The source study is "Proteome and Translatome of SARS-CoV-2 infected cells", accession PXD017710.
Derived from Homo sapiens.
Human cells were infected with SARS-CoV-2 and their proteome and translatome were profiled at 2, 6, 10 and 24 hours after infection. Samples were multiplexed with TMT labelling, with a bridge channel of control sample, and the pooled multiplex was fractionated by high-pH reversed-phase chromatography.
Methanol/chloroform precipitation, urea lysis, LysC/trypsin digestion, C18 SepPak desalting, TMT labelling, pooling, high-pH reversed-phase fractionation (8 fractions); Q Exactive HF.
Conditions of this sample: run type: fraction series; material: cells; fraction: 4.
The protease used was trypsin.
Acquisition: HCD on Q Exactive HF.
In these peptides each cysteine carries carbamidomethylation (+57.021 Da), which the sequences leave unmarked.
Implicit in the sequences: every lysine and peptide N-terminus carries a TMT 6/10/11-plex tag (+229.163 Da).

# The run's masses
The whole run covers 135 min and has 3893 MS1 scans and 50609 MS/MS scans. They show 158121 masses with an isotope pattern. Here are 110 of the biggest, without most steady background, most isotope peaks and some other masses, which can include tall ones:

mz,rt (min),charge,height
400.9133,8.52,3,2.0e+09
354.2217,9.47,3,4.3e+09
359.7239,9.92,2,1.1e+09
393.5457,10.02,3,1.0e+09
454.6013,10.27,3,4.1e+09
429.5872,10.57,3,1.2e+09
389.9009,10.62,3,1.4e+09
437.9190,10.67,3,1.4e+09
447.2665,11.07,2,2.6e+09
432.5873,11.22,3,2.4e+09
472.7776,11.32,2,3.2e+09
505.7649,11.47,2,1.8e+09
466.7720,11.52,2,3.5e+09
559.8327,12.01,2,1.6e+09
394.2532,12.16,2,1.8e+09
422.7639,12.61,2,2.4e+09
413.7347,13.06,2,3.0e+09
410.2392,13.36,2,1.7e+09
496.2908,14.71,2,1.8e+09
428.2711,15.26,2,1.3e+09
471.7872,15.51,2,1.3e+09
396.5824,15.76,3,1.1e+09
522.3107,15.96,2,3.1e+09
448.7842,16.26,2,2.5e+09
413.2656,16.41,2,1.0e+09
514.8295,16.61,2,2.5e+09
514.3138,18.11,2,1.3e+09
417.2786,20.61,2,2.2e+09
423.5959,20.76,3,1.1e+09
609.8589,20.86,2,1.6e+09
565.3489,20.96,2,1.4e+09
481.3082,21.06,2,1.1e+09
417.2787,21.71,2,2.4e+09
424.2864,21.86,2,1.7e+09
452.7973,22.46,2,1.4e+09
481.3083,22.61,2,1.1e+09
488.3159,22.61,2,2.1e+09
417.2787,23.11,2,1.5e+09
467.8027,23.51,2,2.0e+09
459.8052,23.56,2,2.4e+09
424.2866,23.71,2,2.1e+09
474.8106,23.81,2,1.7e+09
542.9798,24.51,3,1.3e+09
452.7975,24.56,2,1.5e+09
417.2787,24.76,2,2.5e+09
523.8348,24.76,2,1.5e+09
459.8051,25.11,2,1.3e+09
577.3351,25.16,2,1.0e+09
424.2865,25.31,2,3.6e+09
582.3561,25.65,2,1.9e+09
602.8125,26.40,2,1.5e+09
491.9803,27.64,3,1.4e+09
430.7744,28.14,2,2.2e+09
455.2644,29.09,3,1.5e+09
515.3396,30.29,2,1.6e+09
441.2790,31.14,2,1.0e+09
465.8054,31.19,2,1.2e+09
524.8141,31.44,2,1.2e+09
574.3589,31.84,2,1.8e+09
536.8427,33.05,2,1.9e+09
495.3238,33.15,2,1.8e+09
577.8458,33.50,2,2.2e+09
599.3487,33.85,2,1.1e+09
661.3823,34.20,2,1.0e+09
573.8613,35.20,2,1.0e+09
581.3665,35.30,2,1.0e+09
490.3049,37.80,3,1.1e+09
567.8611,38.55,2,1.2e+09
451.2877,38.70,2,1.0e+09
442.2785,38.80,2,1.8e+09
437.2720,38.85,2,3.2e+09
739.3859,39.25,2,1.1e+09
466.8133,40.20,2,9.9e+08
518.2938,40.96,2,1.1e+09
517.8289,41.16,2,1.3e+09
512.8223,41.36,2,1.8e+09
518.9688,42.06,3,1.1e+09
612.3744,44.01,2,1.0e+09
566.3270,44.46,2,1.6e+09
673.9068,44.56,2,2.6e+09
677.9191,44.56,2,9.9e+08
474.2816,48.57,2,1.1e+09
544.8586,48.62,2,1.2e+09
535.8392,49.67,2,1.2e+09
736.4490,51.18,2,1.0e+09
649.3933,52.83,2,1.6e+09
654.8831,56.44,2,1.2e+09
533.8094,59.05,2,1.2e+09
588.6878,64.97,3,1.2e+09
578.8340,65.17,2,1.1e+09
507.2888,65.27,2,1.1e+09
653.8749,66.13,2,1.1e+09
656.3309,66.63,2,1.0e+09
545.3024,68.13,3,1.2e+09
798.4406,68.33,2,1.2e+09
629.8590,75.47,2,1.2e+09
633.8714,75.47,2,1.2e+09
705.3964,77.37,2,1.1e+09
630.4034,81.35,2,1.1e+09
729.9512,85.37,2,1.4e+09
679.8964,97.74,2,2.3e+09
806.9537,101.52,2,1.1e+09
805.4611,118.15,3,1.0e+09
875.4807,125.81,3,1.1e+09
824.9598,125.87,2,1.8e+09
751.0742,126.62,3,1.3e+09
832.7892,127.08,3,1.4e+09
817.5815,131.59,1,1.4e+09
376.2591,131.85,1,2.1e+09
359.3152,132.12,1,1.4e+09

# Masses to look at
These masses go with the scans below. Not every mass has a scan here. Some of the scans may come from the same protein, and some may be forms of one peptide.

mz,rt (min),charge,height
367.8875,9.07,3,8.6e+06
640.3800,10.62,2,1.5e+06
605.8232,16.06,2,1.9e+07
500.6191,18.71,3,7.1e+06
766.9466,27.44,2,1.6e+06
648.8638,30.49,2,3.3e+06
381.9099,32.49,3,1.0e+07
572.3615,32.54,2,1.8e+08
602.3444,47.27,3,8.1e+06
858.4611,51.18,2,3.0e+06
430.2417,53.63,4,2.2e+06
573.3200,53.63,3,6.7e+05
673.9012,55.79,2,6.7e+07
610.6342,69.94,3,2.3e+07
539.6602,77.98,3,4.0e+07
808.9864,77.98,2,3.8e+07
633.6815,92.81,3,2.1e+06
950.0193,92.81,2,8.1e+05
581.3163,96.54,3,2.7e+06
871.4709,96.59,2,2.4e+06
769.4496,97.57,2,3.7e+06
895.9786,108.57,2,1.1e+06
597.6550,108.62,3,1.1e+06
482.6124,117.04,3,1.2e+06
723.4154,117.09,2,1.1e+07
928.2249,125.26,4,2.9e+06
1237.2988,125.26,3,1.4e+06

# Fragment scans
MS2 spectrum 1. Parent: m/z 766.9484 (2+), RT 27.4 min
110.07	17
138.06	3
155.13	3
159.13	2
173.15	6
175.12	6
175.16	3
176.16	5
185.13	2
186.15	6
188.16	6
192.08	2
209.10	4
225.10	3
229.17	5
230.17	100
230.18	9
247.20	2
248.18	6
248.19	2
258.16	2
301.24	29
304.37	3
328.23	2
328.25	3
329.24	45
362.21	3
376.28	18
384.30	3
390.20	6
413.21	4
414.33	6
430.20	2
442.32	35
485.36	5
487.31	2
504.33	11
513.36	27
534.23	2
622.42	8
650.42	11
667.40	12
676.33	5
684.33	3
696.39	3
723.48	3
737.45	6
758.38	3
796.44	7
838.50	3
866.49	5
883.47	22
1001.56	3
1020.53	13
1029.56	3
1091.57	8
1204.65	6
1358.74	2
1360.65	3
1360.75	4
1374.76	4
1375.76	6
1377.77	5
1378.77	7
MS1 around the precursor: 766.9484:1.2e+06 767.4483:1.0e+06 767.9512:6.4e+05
Peak labels: 376.28: y1; 504.33: y2; 667.40: y3; 796.44: y4; 883.47: y5; 1020.53: y6; 1091.57: y7; 1204.65: y8; 329.24: b1; 442.32: b2; 513.36: b3; 650.42: b4; 737.45: b5; 866.49: b6; 1029.56: b7; 487.31: y2-NH3; 301.24: a1; 414.33: a2; 485.36: a3; 622.42: a4; 838.50: a6; 1001.56: a7; 185.13: internal-IA; 209.10: internal-AH; 225.10: internal-HS; 110.07: imm(H); 230.17: cleaved tag
Candidate: VIAHSEYQK (0.99)
Protein: 5-formyltetrahydrofolate cyclo-ligase (MTHFS, P49914)

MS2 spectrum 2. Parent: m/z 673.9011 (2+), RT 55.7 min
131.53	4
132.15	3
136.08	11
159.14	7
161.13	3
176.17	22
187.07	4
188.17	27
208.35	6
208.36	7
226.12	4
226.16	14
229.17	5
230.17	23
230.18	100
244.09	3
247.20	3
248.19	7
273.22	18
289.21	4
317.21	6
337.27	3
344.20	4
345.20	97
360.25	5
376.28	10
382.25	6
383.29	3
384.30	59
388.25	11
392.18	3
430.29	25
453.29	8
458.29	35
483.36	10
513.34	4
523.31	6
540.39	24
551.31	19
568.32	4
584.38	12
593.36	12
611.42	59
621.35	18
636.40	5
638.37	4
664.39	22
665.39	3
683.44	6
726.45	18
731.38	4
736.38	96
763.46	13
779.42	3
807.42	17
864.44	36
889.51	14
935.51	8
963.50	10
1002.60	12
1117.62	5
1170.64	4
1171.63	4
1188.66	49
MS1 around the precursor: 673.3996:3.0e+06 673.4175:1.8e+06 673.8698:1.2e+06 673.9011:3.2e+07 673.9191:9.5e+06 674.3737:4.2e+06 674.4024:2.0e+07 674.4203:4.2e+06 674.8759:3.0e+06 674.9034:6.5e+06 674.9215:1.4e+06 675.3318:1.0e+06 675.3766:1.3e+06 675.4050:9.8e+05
Peak labels: 376.28: y1; 513.34: y2; 726.45: y4; 889.51: y5; 1002.60: y6; 345.20: b1; 458.29: b2; 621.35: b3; 430.29: a2; 593.36: a3; 665.39: parent-NH3²⁺; 136.08: imm(Y); 230.17: cleaved tag
Candidate: DLYGRHK (0.55)
Protein: Tectonic-like complex member MKS1 (MKS1, Q9NXB0), if the peptide is right

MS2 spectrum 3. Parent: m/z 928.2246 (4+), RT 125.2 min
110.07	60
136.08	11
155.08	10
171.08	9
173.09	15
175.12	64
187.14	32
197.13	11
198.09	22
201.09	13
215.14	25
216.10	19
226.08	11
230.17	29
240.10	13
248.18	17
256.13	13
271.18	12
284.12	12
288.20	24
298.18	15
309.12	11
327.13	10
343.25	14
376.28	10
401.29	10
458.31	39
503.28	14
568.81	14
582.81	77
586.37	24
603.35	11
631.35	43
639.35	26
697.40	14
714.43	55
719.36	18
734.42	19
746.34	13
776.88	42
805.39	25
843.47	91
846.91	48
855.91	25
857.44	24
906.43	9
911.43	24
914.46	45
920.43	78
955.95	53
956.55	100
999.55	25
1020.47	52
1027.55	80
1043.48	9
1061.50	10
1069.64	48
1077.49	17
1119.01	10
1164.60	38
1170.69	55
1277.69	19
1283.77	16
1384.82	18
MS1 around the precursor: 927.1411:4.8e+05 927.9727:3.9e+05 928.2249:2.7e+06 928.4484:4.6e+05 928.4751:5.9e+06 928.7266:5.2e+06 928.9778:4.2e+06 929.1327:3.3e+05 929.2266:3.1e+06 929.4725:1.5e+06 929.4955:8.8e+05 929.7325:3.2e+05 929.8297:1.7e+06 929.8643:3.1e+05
Peak labels: 175.12: y1; 288.20: y2; 401.29: y3; 458.31: y4; 586.37: y5; 714.43: y6; 843.47: y7; 956.55: y8; 1069.64: y9; 1170.69: y10; 1283.77: y11; 1384.82: y12; 343.25: b1; 503.28: b2; 631.35: b3; 857.44: b5; 914.46: b6; 1027.55: b7; 1164.60: b8; 582.81: b8²⁺; 1277.69: b9; 639.35: b9²⁺; 719.36: b10²⁺; 776.88: b11²⁺; 805.39: b12²⁺; 855.91: b13²⁺; 920.43: b14²⁺; 955.95: b15²⁺; 1020.47: b16²⁺; 1077.49: b17²⁺; 271.18: y2-NH3; 697.40: y6-NH3; 846.91: b13-H2O²⁺; 911.43: b14-H2O²⁺; 1119.01: b18-H2O²⁺; 603.35: a3; 999.55: a7; 155.08: internal-TA-H2O; 173.09: internal-TA; 187.14: internal-TL-CO; 197.13: internal-TL-H2O; 198.09: internal-NT-H2O; 201.09: internal-EA; 215.14: internal-TL; 216.10: internal-NT; 284.12: internal-PEG; 110.07: imm(H); 230.17: cleaved tag
Candidate: LCQPEGIHICDGTEAENTATLTLLEQQGLIR (0.99)
Protein: Phosphoenolpyruvate carboxykinase [GTP], mitochondrial (PCK2, Q16822)

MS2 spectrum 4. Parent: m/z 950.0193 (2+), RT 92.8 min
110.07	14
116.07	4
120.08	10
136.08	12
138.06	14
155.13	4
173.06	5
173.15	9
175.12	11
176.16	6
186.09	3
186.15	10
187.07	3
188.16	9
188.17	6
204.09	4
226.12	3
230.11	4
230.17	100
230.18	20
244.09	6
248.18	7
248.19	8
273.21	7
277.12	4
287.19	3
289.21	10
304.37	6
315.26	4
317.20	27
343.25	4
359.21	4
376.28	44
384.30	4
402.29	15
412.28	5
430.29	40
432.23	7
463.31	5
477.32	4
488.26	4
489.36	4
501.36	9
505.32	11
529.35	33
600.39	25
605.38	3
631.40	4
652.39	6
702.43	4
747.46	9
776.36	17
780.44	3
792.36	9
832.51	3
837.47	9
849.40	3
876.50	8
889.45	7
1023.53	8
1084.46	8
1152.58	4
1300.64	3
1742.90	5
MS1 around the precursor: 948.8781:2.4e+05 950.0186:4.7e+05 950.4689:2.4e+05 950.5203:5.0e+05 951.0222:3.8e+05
Peak labels: 376.28: y1; 505.32: y2; 652.39: y3; 780.44: y4; 837.47: y5; 1023.53: y7; 1152.58: y8; 317.20: b1; 430.29: b2; 529.35: b3; 600.39: b4; 747.46: b5; 876.50: b6; 412.28: b2-H2O; 289.21: a1; 402.29: a2; 501.36: a3; 186.09: internal-GQ; 187.07: internal-EG; 244.09: internal-GEG; 277.12: internal-FE; 120.08: imm(F); 230.17: cleaved tag
Candidate: SLVAFEGEGQFEK (0.99)
Protein: Histone-lysine N-methyltransferase NSD2 (NSD2, O96028)

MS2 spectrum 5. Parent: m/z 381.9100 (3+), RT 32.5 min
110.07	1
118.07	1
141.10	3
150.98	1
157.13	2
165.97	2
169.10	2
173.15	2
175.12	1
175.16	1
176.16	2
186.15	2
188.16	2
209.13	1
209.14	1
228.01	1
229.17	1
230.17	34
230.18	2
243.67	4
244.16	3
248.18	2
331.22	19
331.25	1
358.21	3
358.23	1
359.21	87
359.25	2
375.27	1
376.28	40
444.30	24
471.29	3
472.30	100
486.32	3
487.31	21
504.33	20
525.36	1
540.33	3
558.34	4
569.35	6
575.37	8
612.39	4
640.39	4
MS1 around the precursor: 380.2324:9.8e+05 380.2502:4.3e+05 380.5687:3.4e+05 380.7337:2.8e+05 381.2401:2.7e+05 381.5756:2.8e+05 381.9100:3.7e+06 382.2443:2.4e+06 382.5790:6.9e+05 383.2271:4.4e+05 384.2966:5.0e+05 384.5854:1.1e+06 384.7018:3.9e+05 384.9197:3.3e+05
Peak labels: 376.28: y1; 504.33: y3; 575.37: y4; 359.21: b1; 472.30: b2; 569.35: b3; 640.39: b4; 359.25: y1-NH3; 486.32: y3-H2O; 487.31: y3-NH3; 244.16: y3-NH3²⁺; 558.34: y4-NH3; 331.22: a1; 444.30: a2; 612.39: a4; 141.10: internal-PA-CO; 169.10: internal-PA; 230.17: cleaved tag
Candidate: ELPAAGK (0.98)
Protein: AFG1-like ATPase (AFG1L, Q8WV93)

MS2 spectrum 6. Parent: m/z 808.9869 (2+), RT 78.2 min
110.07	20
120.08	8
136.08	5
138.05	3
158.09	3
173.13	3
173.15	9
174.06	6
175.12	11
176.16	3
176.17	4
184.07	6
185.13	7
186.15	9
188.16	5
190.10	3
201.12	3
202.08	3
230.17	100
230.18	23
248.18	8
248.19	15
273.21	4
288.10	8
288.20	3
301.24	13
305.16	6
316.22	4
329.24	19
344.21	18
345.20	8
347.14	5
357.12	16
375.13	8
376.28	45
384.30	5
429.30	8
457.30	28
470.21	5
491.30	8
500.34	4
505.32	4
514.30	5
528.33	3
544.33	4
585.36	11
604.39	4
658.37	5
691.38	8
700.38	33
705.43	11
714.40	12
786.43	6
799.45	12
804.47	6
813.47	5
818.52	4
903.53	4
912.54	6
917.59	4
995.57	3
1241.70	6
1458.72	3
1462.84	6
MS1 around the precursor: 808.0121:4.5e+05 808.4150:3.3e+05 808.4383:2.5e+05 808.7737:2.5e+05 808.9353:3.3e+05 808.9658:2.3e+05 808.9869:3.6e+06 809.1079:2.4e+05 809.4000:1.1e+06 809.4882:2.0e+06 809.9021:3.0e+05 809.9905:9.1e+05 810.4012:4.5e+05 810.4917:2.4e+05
Peak labels: 376.28: y1; 491.30: y2; 604.39: y3; 705.43: y4; 818.52: y5; 917.59: y6; 329.24: b1; 457.30: b2; 528.33: b3; 585.36: b4; 700.38: b5; 799.45: b6; 912.54: b7; 1241.70: b10; 995.57: b8-H2O; 301.24: a1; 429.30: a2; 500.34: a3; 230.17: cleaved tag
Candidate: VQAGDVITIDK (0.99)
Protein: RuvB-like 2 (RUVBL2, Q9Y230)
Probably co-isolated: NISNQLSIGTDISAQHPELR (3+), giving 175.12: y1; 288.20: y2; 514.30: y4; 544.33: b3; 658.37: b4; 786.43: b5

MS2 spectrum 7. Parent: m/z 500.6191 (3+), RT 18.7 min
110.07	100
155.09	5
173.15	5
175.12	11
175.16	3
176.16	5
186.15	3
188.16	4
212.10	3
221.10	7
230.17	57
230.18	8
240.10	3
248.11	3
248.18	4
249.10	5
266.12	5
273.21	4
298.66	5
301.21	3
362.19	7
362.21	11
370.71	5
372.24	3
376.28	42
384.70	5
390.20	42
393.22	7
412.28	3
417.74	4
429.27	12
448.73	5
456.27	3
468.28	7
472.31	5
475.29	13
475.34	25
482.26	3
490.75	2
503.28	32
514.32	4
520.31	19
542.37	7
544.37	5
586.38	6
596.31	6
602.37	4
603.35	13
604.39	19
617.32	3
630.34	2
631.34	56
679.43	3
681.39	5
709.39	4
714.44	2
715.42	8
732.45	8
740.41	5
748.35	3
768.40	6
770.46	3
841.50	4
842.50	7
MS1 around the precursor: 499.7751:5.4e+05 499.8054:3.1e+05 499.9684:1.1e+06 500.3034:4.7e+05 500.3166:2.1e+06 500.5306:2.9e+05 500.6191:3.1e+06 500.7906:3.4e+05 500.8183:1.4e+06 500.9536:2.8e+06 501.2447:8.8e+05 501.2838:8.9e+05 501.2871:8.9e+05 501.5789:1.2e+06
Peak labels: 376.28: y1; 475.34: y2; 604.39: y3; 732.45: y4; 390.20: b1; 503.28: b2; 631.34: b3; 768.40: b4; 384.70: b4²⁺; 448.73: b5²⁺; 586.38: y3-H2O; 714.44: y4-H2O; 715.42: y4-NH3; 362.21: a1; 475.29: a2; 603.35: a3; 740.41: a4; 266.12: internal-QH; 110.07: imm(H); 230.17: cleaved tag
Candidate: CLQHQEVK (0.99)
Protein: 5-formyltetrahydrofolate cyclo-ligase (MTHFS, P49914)

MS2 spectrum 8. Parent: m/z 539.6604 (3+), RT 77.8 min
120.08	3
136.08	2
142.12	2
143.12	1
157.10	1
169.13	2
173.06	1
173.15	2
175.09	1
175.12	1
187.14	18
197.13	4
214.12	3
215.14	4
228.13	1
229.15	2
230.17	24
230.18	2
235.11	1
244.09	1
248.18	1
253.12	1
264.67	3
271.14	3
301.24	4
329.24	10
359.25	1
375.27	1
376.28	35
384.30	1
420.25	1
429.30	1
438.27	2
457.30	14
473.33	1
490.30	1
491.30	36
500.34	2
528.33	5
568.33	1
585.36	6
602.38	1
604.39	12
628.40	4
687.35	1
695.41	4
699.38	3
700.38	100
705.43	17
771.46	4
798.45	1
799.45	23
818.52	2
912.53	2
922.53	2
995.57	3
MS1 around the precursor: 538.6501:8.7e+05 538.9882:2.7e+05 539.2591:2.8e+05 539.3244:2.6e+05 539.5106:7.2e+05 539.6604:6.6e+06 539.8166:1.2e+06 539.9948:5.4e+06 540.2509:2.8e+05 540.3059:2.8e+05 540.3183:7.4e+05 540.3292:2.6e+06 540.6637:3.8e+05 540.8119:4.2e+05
The same neutral mass as scan 6, at another charge and at about the same time. Shared peaks include scan 6's b5, b6, b7, y1, y2, y3, y4 and y5.
Peak labels: 376.28: y1; 491.30: y2; 604.39: y3; 705.43: y4; 818.52: y5; 329.24: b1; 457.30: b2; 528.33: b3; 585.36: b4; 700.38: b5; 799.45: b6; 912.53: b7; 359.25: y1-NH3; 568.33: b4-NH3; 995.57: b8-H2O; 301.24: a1; 429.30: a2; 500.34: a3; 771.46: a6; 173.06: internal-GD; 187.14: internal-IT-CO; 197.13: internal-IT-H2O; 215.14: internal-IT; 244.09: internal-AGD; 230.17: cleaved tag
Candidate: VQAGDVITIDK (0.99)
Protein: RuvB-like 2 (RUVBL2, Q9Y230)

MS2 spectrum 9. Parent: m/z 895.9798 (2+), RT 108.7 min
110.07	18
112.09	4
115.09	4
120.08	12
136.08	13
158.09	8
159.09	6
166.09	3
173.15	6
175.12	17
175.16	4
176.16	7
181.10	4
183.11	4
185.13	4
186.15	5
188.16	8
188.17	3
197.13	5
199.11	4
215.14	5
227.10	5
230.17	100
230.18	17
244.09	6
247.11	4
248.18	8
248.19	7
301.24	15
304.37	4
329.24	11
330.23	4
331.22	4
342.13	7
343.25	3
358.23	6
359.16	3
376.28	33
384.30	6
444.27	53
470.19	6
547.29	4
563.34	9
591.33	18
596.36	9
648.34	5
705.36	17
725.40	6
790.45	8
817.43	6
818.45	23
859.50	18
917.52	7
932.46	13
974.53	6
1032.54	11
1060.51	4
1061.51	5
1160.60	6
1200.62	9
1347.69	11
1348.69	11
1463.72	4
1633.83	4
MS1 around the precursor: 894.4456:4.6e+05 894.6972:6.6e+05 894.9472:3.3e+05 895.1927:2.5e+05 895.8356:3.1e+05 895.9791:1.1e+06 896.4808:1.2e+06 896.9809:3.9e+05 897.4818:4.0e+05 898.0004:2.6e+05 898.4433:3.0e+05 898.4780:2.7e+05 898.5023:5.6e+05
Peak labels: 175.12: y1; 859.50: y8; 974.53: y9; 1200.62: y11; 1347.69: y12; 329.24: b1; 444.27: b2; 591.33: b3; 817.43: b5; 932.46: b6; 1060.51: b7; 158.09: y1-NH3; 301.24: a1; 563.34: a3; 342.13: internal-PQ[Deamidated]D; 470.19: internal-PQ[Deamidated]DQ; 112.09: imm(R-NH3); 120.08: imm(F); 230.17: cleaved tag; 1061.51: b7 isotope; 1348.69: y12 isotope
Candidate: VDFPQ[Deamidated]DQLTALTGR (0.98)
Protein: Malate dehydrogenase, mitochondrial (MDH2, P40926)

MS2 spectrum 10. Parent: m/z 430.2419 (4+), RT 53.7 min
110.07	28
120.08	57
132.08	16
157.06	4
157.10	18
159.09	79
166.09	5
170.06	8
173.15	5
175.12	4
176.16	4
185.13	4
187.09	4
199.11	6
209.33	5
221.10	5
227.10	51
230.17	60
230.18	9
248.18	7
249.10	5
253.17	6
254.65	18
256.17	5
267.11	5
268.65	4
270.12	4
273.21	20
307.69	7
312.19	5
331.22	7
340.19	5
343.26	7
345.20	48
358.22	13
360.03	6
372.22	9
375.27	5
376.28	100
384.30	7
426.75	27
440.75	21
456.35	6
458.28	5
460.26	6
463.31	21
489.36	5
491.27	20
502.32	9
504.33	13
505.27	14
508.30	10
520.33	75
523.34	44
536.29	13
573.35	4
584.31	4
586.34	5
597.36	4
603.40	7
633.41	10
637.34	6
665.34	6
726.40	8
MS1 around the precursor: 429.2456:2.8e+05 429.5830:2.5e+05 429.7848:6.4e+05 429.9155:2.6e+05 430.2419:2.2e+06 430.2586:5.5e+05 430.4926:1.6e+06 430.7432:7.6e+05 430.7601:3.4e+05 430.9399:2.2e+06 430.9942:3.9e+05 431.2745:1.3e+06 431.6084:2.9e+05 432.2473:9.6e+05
Peak labels: 376.28: y1; 523.34: y2; 345.20: b1; 458.28: b2; 307.69: b3²⁺; 372.22: b4²⁺; 440.75: b5²⁺; 505.27: b6²⁺; 597.36: b3-NH3; 726.40: b4-NH3; 249.10: internal-EH-H2O; 267.11: internal-EH; 536.29: internal-IREH; 110.07: imm(H); 120.08: imm(F); 159.09: imm(W); 230.17: cleaved tag
Candidate: DIREHEWFK (0.99)
Protein: 5'-AMP-activated protein kinase catalytic subunit alpha-1 (PRKAA1, Q13131) (or a close relative)

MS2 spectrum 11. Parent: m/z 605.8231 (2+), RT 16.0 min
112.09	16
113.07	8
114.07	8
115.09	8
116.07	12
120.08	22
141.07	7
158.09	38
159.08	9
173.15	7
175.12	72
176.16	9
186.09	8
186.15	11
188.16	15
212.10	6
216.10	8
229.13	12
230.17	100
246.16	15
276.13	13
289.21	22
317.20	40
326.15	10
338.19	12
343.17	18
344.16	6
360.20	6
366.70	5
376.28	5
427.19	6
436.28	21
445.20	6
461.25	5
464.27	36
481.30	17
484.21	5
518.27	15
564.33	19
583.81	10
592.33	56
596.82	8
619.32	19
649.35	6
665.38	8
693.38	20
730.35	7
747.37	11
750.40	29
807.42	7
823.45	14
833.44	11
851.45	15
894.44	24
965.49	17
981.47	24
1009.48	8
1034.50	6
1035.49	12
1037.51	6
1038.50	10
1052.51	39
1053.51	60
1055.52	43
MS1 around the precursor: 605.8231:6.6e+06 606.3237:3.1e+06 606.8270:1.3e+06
Peak labels: 175.12: y1; 246.16: y2; 360.20: y3; 461.25: y4; 518.27: y5; 619.32: y6; 747.37: y7; 894.44: y8; 317.20: b1; 464.27: b2; 592.33: b3; 693.38: b4; 750.40: b5; 851.45: b6; 965.49: b7; 158.09: y1-NH3; 229.13: y2-NH3; 343.17: y3-NH3; 730.35: y7-NH3; 833.44: b6-H2O; 289.21: a1; 436.28: a2; 564.33: a3; 665.38: a4; 823.45: a6; 596.82: parent-H2O²⁺; 141.07: internal-TG-H2O; 159.08: internal-TG; 186.09: internal-NA; 216.10: internal-TN; 276.13: internal-FQ; 344.16: internal-GTNA; 112.09: imm(R-NH3); 120.08: imm(F); 230.17: cleaved tag
Candidate: SFQTGTNAR (0.99)
Protein: Protein transport protein Sec24A (SEC24A, O95486)

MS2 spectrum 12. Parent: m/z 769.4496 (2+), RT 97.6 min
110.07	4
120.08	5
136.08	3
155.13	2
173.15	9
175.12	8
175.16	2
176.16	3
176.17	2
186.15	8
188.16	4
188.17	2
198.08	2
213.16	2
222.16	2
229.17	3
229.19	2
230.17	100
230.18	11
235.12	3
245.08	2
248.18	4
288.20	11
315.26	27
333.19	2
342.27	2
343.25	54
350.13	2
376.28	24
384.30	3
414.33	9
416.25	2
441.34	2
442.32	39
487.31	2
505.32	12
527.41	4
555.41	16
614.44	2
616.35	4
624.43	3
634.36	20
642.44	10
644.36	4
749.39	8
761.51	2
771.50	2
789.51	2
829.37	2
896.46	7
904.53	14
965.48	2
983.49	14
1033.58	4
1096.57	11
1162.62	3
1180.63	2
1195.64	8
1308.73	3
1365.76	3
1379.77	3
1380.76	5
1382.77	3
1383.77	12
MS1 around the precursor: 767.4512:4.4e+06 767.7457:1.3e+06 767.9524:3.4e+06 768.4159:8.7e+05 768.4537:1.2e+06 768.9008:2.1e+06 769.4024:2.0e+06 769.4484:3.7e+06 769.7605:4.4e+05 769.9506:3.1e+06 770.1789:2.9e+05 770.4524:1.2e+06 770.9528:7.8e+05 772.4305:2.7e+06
Peak labels: 376.28: y1; 505.32: y2; 634.36: y3; 749.39: y4; 896.46: y5; 983.49: y6; 1096.57: y7; 1195.64: y8; 343.25: b1; 442.32: b2; 555.41: b3; 642.44: b4; 789.51: b5; 904.53: b6; 1033.58: b7; 1162.62: b8; 487.31: y2-H2O; 616.35: y3-H2O; 965.48: y6-H2O; 624.43: b4-H2O; 771.50: b5-H2O; 315.26: a1; 414.33: a2; 527.41: a3; 614.44: a4; 761.51: a5; 213.16: internal-VL; 245.08: internal-DE; 350.13: internal-SFD; 120.08: imm(F); 230.17: cleaved tag
Candidate: LVLSFDEEK (0.99)
Protein: Nucleolar protein 12 (NOL12, Q9UGY1)

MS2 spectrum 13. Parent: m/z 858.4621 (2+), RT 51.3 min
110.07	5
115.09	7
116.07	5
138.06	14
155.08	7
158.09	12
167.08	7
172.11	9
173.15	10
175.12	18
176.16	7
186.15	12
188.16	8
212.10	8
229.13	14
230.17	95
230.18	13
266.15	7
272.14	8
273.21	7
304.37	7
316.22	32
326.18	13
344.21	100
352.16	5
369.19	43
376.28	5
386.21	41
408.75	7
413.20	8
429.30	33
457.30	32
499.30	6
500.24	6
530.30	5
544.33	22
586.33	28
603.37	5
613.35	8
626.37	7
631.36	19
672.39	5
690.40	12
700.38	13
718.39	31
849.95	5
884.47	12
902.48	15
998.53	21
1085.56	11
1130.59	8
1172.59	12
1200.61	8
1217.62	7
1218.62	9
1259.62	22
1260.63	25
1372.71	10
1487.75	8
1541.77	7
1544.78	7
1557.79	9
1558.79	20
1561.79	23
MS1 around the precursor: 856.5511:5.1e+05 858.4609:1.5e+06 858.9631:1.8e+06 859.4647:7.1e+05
Peak labels: 175.12: y1; 386.21: y4; 499.30: y5; 586.33: y6; 998.53: y10; 1085.56: y11; 1172.59: y12; 1259.62: y13; 1372.71: y14; 344.21: b1; 457.30: b2; 544.33: b3; 631.36: b4; 718.39: b5; 902.48: b7; 1130.59: b9; 1217.62: b10; 158.09: y1-NH3; 272.14: y3-NH3; 369.19: y4-NH3; 613.35: b4-H2O; 700.38: b5-H2O; 884.47: b7-H2O; 316.22: a1; 429.30: a2; 603.37: a4; 690.40: a5; 849.95: parent-NH3²⁺; 155.08: internal-PG; 212.10: internal-PGG; 413.20: internal-PSVE; 500.24: internal-PSVES; 230.17: cleaved tag; 1218.62: b10 isotope; 1260.63: y13 isotope
Candidate: NISSSPSVESLPGGR (0.99)
Protein: TBC1 domain family member 5 (TBC1D5, Q92609)

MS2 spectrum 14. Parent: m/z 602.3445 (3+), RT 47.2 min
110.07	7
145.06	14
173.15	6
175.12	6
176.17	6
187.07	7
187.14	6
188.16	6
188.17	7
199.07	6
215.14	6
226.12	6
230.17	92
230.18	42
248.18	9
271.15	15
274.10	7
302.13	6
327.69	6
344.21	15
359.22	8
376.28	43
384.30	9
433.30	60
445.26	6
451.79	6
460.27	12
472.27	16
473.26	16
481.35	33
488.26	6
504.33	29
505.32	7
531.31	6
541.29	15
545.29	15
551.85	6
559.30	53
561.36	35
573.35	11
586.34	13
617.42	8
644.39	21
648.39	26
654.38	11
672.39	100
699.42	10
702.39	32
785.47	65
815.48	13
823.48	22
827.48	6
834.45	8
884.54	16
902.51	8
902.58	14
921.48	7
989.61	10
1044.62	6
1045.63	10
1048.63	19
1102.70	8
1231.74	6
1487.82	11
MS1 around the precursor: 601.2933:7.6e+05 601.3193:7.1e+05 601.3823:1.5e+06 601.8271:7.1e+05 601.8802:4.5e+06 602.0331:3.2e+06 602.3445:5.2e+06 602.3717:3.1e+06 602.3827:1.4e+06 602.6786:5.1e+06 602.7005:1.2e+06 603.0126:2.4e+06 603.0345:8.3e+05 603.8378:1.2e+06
Peak labels: 376.28: y1; 433.30: y2; 504.33: y3; 561.36: y4; 648.39: y5; 834.45: y7; 921.48: y8; 344.21: b1; 472.27: b2; 559.30: b3; 672.39: b4; 785.47: b5; 884.54: b6; 541.29: b3-H2O; 654.38: b4-H2O; 531.31: a3; 644.39: a4; 145.06: internal-SG; 187.07: internal-GE; 274.10: internal-SGE; 230.17: cleaved tag
Candidate: NQSIIVSGESGAGK (0.99)
Protein: Unconventional myosin-Vb (MYO5B, Q9ULV0) (or a close relative)

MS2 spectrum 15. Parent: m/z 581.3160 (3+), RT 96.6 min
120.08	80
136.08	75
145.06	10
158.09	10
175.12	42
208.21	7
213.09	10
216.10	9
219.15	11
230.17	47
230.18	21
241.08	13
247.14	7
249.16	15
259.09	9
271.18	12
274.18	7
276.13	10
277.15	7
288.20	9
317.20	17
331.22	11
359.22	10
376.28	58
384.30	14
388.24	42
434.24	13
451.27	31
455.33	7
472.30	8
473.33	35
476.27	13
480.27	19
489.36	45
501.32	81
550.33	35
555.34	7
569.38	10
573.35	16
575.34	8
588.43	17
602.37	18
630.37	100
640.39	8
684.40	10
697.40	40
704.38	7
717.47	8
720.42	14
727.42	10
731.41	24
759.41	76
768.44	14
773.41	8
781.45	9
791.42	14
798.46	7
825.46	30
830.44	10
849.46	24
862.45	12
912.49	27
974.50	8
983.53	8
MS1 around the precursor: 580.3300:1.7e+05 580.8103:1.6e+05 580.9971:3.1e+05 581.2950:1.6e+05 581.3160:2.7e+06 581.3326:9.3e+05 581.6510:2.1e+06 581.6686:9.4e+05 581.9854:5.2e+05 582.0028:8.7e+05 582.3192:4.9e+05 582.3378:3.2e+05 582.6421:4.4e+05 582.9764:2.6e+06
Peak labels: 175.12: y1; 288.20: y2; 451.27: y3; 550.33: y4; 697.40: y5; 768.44: y6; 825.46: y7; 912.49: y8; 983.53: y9; 331.22: b1; 388.24: b2; 501.32: b3; 630.37: b4; 759.41: b5; 830.44: b6; 974.50: b8; 158.09: y1-NH3; 271.18: y2-NH3; 434.24: y3-NH3; 473.33: a3; 602.37: a4; 731.41: a5; 145.06: internal-SG; 216.10: internal-ASG; 219.15: internal-FV-CO; 241.08: internal-EE-H2O; 247.14: internal-FV; 249.16: internal-YL-CO; 259.09: internal-EE; 276.13: internal-GAF; 277.15: internal-YL; 120.08: imm(F); 136.08: imm(Y); 230.17: cleaved tag
Candidate: TGIEEASGAFVYLR (0.99)
Protein: Tyrosine-protein phosphatase non-receptor type 6 (PTPN6, P29350)

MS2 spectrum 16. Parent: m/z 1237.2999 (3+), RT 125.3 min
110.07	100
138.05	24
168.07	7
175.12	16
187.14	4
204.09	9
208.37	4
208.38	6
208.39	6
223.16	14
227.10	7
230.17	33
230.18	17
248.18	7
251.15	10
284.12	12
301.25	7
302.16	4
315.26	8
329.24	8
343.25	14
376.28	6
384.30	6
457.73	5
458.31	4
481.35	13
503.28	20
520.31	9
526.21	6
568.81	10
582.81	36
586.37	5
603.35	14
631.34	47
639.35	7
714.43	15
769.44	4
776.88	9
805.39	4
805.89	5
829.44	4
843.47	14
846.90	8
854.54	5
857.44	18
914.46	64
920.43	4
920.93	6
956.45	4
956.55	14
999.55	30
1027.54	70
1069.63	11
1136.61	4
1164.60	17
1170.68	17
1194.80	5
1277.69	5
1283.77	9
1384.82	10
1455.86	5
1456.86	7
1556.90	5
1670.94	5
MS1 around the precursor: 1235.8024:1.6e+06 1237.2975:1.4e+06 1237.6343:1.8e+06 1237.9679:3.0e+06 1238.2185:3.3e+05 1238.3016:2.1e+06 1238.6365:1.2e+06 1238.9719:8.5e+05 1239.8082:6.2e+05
The same neutral mass as scan 3, in a different charge state and at about the same time. Recurring here: that scan's y5, y6, y7, y8, y9, y10, y11 and y12.
Peak labels: 175.12: y1; 458.31: y4; 586.37: y5; 714.43: y6; 843.47: y7; 956.55: y8; 1069.63: y9; 1170.68: y10; 1283.77: y11; 1384.82: y12; 1455.86: y13; 1556.90: y14; 1670.94: y15; 343.25: b1; 503.28: b2; 631.34: b3; 857.44: b5; 914.46: b6; 1027.54: b7; 1164.60: b8; 582.81: b8²⁺; 1277.69: b9; 639.35: b9²⁺; 776.88: b11²⁺; 805.39: b12²⁺; 920.43: b14²⁺; 846.90: b13-H2O²⁺; 315.26: a1; 603.35: a3; 829.44: a5; 999.55: a7; 1136.61: a8; 223.16: internal-IH-CO; 227.10: internal-PE; 251.15: internal-IH; 284.12: internal-PEG; 526.21: internal-HICD; 110.07: imm(H); 230.17: cleaved tag; 805.89: b12²⁺ isotope; 920.93: b14²⁺ isotope; 1456.86: y13 isotope
Candidate: LCQPEGIHICDGTEAENTATLTLLEQQGLIR (0.99)
Protein: Phosphoenolpyruvate carboxykinase [GTP], mitochondrial (PCK2, Q16822)

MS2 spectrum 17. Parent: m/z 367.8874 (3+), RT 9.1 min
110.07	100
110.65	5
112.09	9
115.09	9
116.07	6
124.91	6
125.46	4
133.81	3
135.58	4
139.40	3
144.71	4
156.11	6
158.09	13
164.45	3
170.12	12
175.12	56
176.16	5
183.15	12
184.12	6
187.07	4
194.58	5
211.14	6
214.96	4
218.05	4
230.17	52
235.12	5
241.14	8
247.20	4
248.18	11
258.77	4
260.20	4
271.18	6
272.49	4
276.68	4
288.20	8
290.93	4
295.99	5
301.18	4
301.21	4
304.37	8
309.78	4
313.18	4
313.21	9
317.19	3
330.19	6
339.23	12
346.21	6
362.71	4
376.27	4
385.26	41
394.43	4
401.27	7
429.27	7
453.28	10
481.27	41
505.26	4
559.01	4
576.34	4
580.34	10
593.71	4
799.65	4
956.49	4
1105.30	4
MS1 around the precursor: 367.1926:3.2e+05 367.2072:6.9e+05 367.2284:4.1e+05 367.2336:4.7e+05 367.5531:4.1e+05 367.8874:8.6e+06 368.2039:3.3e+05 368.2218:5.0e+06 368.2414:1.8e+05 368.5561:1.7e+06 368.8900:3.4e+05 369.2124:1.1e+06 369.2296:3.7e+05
Peak labels: 175.12: y1; 288.20: y2; 385.26: y3; 184.12: b1²⁺; 481.27: b2; 241.14: b2²⁺; 580.34: b3; 158.09: y1-NH3; 271.18: y2-NH3; 339.23: a1; 453.28: a2; 183.15: internal-PL-CO; 211.14: internal-PL; 235.12: internal-HP; 110.07: imm(H); 112.09: imm(R-NH3); 230.17: cleaved tag
Candidate: HNVHPLR (0.95)
Protein: Solute carrier family 35 member F6 (SLC35F6, Q8N357)

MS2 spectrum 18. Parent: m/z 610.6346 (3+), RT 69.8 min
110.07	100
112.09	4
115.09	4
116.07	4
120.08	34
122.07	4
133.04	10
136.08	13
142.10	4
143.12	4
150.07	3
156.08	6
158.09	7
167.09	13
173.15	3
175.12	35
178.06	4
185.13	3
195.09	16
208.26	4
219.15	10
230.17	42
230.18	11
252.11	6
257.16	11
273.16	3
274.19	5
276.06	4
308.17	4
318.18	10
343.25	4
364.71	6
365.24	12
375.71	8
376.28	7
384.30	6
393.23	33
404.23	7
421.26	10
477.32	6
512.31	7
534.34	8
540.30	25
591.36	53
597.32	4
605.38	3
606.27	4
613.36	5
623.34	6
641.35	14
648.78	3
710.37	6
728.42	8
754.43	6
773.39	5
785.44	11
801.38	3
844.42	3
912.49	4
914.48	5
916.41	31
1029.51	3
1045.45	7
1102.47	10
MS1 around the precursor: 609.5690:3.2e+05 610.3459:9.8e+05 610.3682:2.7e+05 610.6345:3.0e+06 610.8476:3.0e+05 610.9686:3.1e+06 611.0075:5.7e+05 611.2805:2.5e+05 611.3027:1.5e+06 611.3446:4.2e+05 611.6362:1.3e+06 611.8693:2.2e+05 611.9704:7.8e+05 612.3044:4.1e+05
Peak labels: 175.12: y1; 274.19: y2; 421.26: y3; 534.34: y4; 591.36: y5; 728.42: y6; 364.71: y6²⁺; 785.44: y7; 914.48: y8; 1029.51: y9; 393.23: b1; 540.30: b2; 641.35: b3; 801.38: b4; 916.41: b5; 1045.45: b6; 1102.47: b7; 648.78: b9²⁺; 158.09: y1-NH3; 257.16: y2-NH3; 404.23: y3-NH3; 623.34: b3-H2O; 365.24: a1; 512.31: a2; 613.36: a3; 773.39: a4; 167.09: internal-GH-CO; 195.09: internal-GH; 252.11: internal-GHG; 276.06: internal-CD; 308.17: internal-HGI; 318.18: internal-GIF; 110.07: imm(H); 112.09: imm(R-NH3); 120.08: imm(F); 133.04: imm(C(cam)); 136.08: imm(Y); 230.17: cleaved tag
Candidate: YFTCDEGHGIFVR (0.99)
Protein: Dynactin subunit 1 (DCTN1, Q14203)

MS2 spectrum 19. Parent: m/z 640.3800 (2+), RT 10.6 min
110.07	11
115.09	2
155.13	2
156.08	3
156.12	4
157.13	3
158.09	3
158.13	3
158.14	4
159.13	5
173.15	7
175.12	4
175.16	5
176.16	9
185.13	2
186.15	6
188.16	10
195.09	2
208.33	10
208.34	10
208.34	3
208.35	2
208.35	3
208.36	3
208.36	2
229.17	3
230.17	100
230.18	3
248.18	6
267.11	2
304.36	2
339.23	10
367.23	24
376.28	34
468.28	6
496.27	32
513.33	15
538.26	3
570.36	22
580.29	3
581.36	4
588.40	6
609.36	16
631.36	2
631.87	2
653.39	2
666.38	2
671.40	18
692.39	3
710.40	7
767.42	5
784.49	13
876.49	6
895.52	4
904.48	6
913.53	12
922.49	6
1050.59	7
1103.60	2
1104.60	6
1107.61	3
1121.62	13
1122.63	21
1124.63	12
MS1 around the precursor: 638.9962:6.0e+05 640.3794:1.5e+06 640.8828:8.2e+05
Peak labels: 376.28: y1; 513.33: y2; 570.36: y3; 671.40: y4; 784.49: y5; 913.53: y6; 367.23: b1; 496.27: b2; 609.36: b3; 710.40: b4; 767.42: b5; 904.48: b6; 653.39: y4-H2O; 895.52: y6-H2O; 692.39: b4-H2O; 339.23: a1; 468.28: a2; 581.36: a3; 876.49: a6; 631.87: parent-NH3²⁺; 195.09: internal-GH; 110.07: imm(H); 230.17: cleaved tag
Candidate: HELTGHK (0.99)
Protein: 5'-AMP-activated protein kinase catalytic subunit alpha-1 (PRKAA1, Q13131)

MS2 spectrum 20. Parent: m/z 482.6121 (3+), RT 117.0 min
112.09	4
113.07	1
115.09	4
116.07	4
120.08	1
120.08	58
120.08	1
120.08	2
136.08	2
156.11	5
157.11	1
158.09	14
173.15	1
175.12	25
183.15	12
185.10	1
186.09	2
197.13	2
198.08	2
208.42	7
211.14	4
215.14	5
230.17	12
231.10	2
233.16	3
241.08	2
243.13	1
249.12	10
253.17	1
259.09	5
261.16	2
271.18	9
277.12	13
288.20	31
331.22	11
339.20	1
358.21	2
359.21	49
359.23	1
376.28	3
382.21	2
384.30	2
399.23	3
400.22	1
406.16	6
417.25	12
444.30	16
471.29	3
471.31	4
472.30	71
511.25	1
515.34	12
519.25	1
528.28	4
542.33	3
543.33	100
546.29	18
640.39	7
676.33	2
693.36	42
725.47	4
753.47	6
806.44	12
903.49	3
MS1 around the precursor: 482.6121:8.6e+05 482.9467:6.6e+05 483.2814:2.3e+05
Peak labels: 175.12: y1; 288.20: y2; 417.25: y3; 546.29: y4; 693.36: y5; 806.44: y6; 903.49: y7; 359.21: b1; 472.30: b2; 543.33: b3; 640.39: b4; 753.47: b5; 157.11: y1-H2O; 158.09: y1-NH3; 271.18: y2-NH3; 399.23: y3-H2O; 400.22: y3-NH3; 528.28: y4-H2O; 676.33: y5-NH3; 331.22: a1; 444.30: a2; 515.34: a3; 725.47: a5; 183.15: internal-PL-CO; 211.14: internal-PL; 215.14: internal-EL-CO; 231.10: internal-EE-CO; 233.16: internal-LF-CO; 241.08: internal-EE-H2O; 243.13: internal-EL; 249.12: internal-FE-CO; 259.09: internal-EE; 261.16: internal-LF; 277.12: internal-FE; 358.21: internal-PLF; 406.16: internal-FEE; 519.25: internal-LFEE; 112.09: imm(R-NH3); 120.08: imm(F); 230.17: cleaved tag
Candidate: ELAPLFEELR (0.99)
Protein: Ragulator complex protein LAMTOR3 (LAMTOR3, Q9UHA4)

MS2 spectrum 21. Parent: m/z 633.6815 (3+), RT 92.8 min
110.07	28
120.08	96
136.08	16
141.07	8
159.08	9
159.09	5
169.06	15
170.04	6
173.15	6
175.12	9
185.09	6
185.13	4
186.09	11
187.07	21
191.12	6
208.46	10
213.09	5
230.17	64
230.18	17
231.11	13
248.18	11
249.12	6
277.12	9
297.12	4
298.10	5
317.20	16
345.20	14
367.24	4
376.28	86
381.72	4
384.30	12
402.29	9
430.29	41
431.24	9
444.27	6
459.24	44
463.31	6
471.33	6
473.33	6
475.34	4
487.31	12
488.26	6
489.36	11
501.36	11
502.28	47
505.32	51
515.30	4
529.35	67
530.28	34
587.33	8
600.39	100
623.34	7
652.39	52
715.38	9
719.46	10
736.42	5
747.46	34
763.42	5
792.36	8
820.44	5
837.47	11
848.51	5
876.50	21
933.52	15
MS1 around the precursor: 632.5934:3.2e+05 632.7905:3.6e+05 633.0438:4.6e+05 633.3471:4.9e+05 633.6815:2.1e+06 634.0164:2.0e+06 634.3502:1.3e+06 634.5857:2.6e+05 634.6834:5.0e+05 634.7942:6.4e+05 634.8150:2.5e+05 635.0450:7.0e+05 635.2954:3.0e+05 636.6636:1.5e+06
Same neutral mass as scan 4, in a different charge state and at about the same time. Shared peaks include scan 4's b3, b4, b5, b6, y1, y2, y3 and y5.
Peak labels: 376.28: y1; 505.32: y2; 652.39: y3; 837.47: y5; 317.20: b1; 430.29: b2; 529.35: b3; 600.39: b4; 747.46: b5; 876.50: b6; 933.52: b7; 487.31: y2-H2O; 763.42: y4-NH3; 381.72: y4-H2O²⁺; 820.44: y5-NH3; 402.29: a2; 501.36: a3; 719.46: a5; 848.51: a6; 159.08: internal-EG-CO; 169.06: internal-EG-H2O; 186.09: internal-GQ; 187.07: internal-EG; 249.12: internal-FE-CO; 277.12: internal-FE; 120.08: imm(F); 230.17: cleaved tag
Candidate: SLVAFEGEGQFEK (0.99)
Protein: Histone-lysine N-methyltransferase NSD2 (NSD2, O96028)

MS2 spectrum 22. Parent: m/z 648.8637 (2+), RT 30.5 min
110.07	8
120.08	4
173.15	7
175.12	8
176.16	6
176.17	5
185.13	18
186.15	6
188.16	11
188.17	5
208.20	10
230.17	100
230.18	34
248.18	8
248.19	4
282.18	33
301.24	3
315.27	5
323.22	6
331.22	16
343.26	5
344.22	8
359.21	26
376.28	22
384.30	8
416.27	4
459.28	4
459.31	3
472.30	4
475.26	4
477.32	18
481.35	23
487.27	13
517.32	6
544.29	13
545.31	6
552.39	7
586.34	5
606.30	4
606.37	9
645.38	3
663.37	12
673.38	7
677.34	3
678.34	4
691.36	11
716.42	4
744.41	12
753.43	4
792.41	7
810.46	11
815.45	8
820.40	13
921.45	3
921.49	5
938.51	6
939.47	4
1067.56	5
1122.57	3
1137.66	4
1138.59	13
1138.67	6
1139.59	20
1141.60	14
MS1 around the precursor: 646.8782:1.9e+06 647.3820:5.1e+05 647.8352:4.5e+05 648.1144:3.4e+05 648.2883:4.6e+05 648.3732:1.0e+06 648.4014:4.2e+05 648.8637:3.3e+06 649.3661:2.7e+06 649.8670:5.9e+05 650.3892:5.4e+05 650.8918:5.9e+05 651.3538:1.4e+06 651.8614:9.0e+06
Peak labels: 376.28: y1; 477.32: y2; 606.37: y3; 753.43: y4; 810.46: y5; 938.51: y6; 359.21: b1; 487.27: b2; 544.29: b3; 691.36: b4; 820.40: b5; 921.45: b6; 459.31: y2-H2O; 921.49: y6-NH3; 331.22: a1; 459.28: a2; 663.37: a4; 792.41: a5; 120.08: imm(F); 230.17: cleaved tag
Candidate: EQGFETK (0.99)
Protein: Adenosine kinase (ADK, P55263)

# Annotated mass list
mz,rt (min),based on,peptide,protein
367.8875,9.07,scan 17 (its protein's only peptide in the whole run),HNVHPLR,SLC35F6 (rests on one peptide)
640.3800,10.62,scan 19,HELTGHK,PRKAA1
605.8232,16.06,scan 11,SFQTGTNAR,SEC24A
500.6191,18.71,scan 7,CLQHQEVK,MTHFS
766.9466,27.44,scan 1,VIAHSEYQK,MTHFS
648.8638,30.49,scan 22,EQGFETK,ADK
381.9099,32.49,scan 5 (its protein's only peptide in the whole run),ELPAAGK,AFG1L (rests on one peptide)
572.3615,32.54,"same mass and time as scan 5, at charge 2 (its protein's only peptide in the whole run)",ELPAAGK,AFG1L (rests on one peptide)
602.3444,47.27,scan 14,NQSIIVSGESGAGK,MYO5B (or a close relative)
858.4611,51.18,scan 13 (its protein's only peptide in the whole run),NISSSPSVESLPGGR,TBC1D5 (rests on one peptide)
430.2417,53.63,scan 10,DIREHEWFK,PRKAA1 (or a close relative)
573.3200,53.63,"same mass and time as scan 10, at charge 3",DIREHEWFK,PRKAA1 (or a close relative)
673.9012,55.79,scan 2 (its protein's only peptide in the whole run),DLYGRHK (uncertain),"MKS1, if the peptide is right (rests on one peptide)"
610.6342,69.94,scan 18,YFTCDEGHGIFVR,DCTN1
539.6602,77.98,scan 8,VQAGDVITIDK,RUVBL2
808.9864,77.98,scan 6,VQAGDVITIDK,RUVBL2
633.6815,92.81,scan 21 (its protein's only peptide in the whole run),SLVAFEGEGQFEK,NSD2 (rests on one peptide)
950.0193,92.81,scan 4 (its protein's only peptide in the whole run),SLVAFEGEGQFEK,NSD2 (rests on one peptide)
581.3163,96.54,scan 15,TGIEEASGAFVYLR,PTPN6
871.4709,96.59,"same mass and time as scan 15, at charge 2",TGIEEASGAFVYLR,PTPN6
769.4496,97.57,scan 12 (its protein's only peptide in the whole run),LVLSFDEEK,NOL12 (rests on one peptide)
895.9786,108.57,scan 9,VDFPQ[Deamidated]DQLTALTGR,MDH2
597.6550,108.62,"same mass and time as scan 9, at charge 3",VDFPQ[Deamidated]DQLTALTGR,MDH2
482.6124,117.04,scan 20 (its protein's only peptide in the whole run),ELAPLFEELR,LAMTOR3 (rests on one peptide)
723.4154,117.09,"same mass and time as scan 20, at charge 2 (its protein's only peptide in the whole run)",ELAPLFEELR,LAMTOR3 (rests on one peptide)
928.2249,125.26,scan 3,LCQPEGIHICDGTEAENTATLTLLEQQGLIR,PCK2
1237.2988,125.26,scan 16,LCQPEGIHICDGTEAENTATLTLLEQQGLIR,PCK2

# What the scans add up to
- Scans 1 and 7: 2 peptides of 5-formyltetrahydrofolate cyclo-ligase (MTHFS, P49914). These scans cover residues 40-48 and 160-167 of its 203 residues.
- Scans 10 and 19: 2 peptides of 5'-AMP-activated protein kinase catalytic subunit alpha-1 (PRKAA1, Q13131). These scans cover residues 46-52 and 272-280 of its 559 residues. 1 of the peptides could also come from a close relative.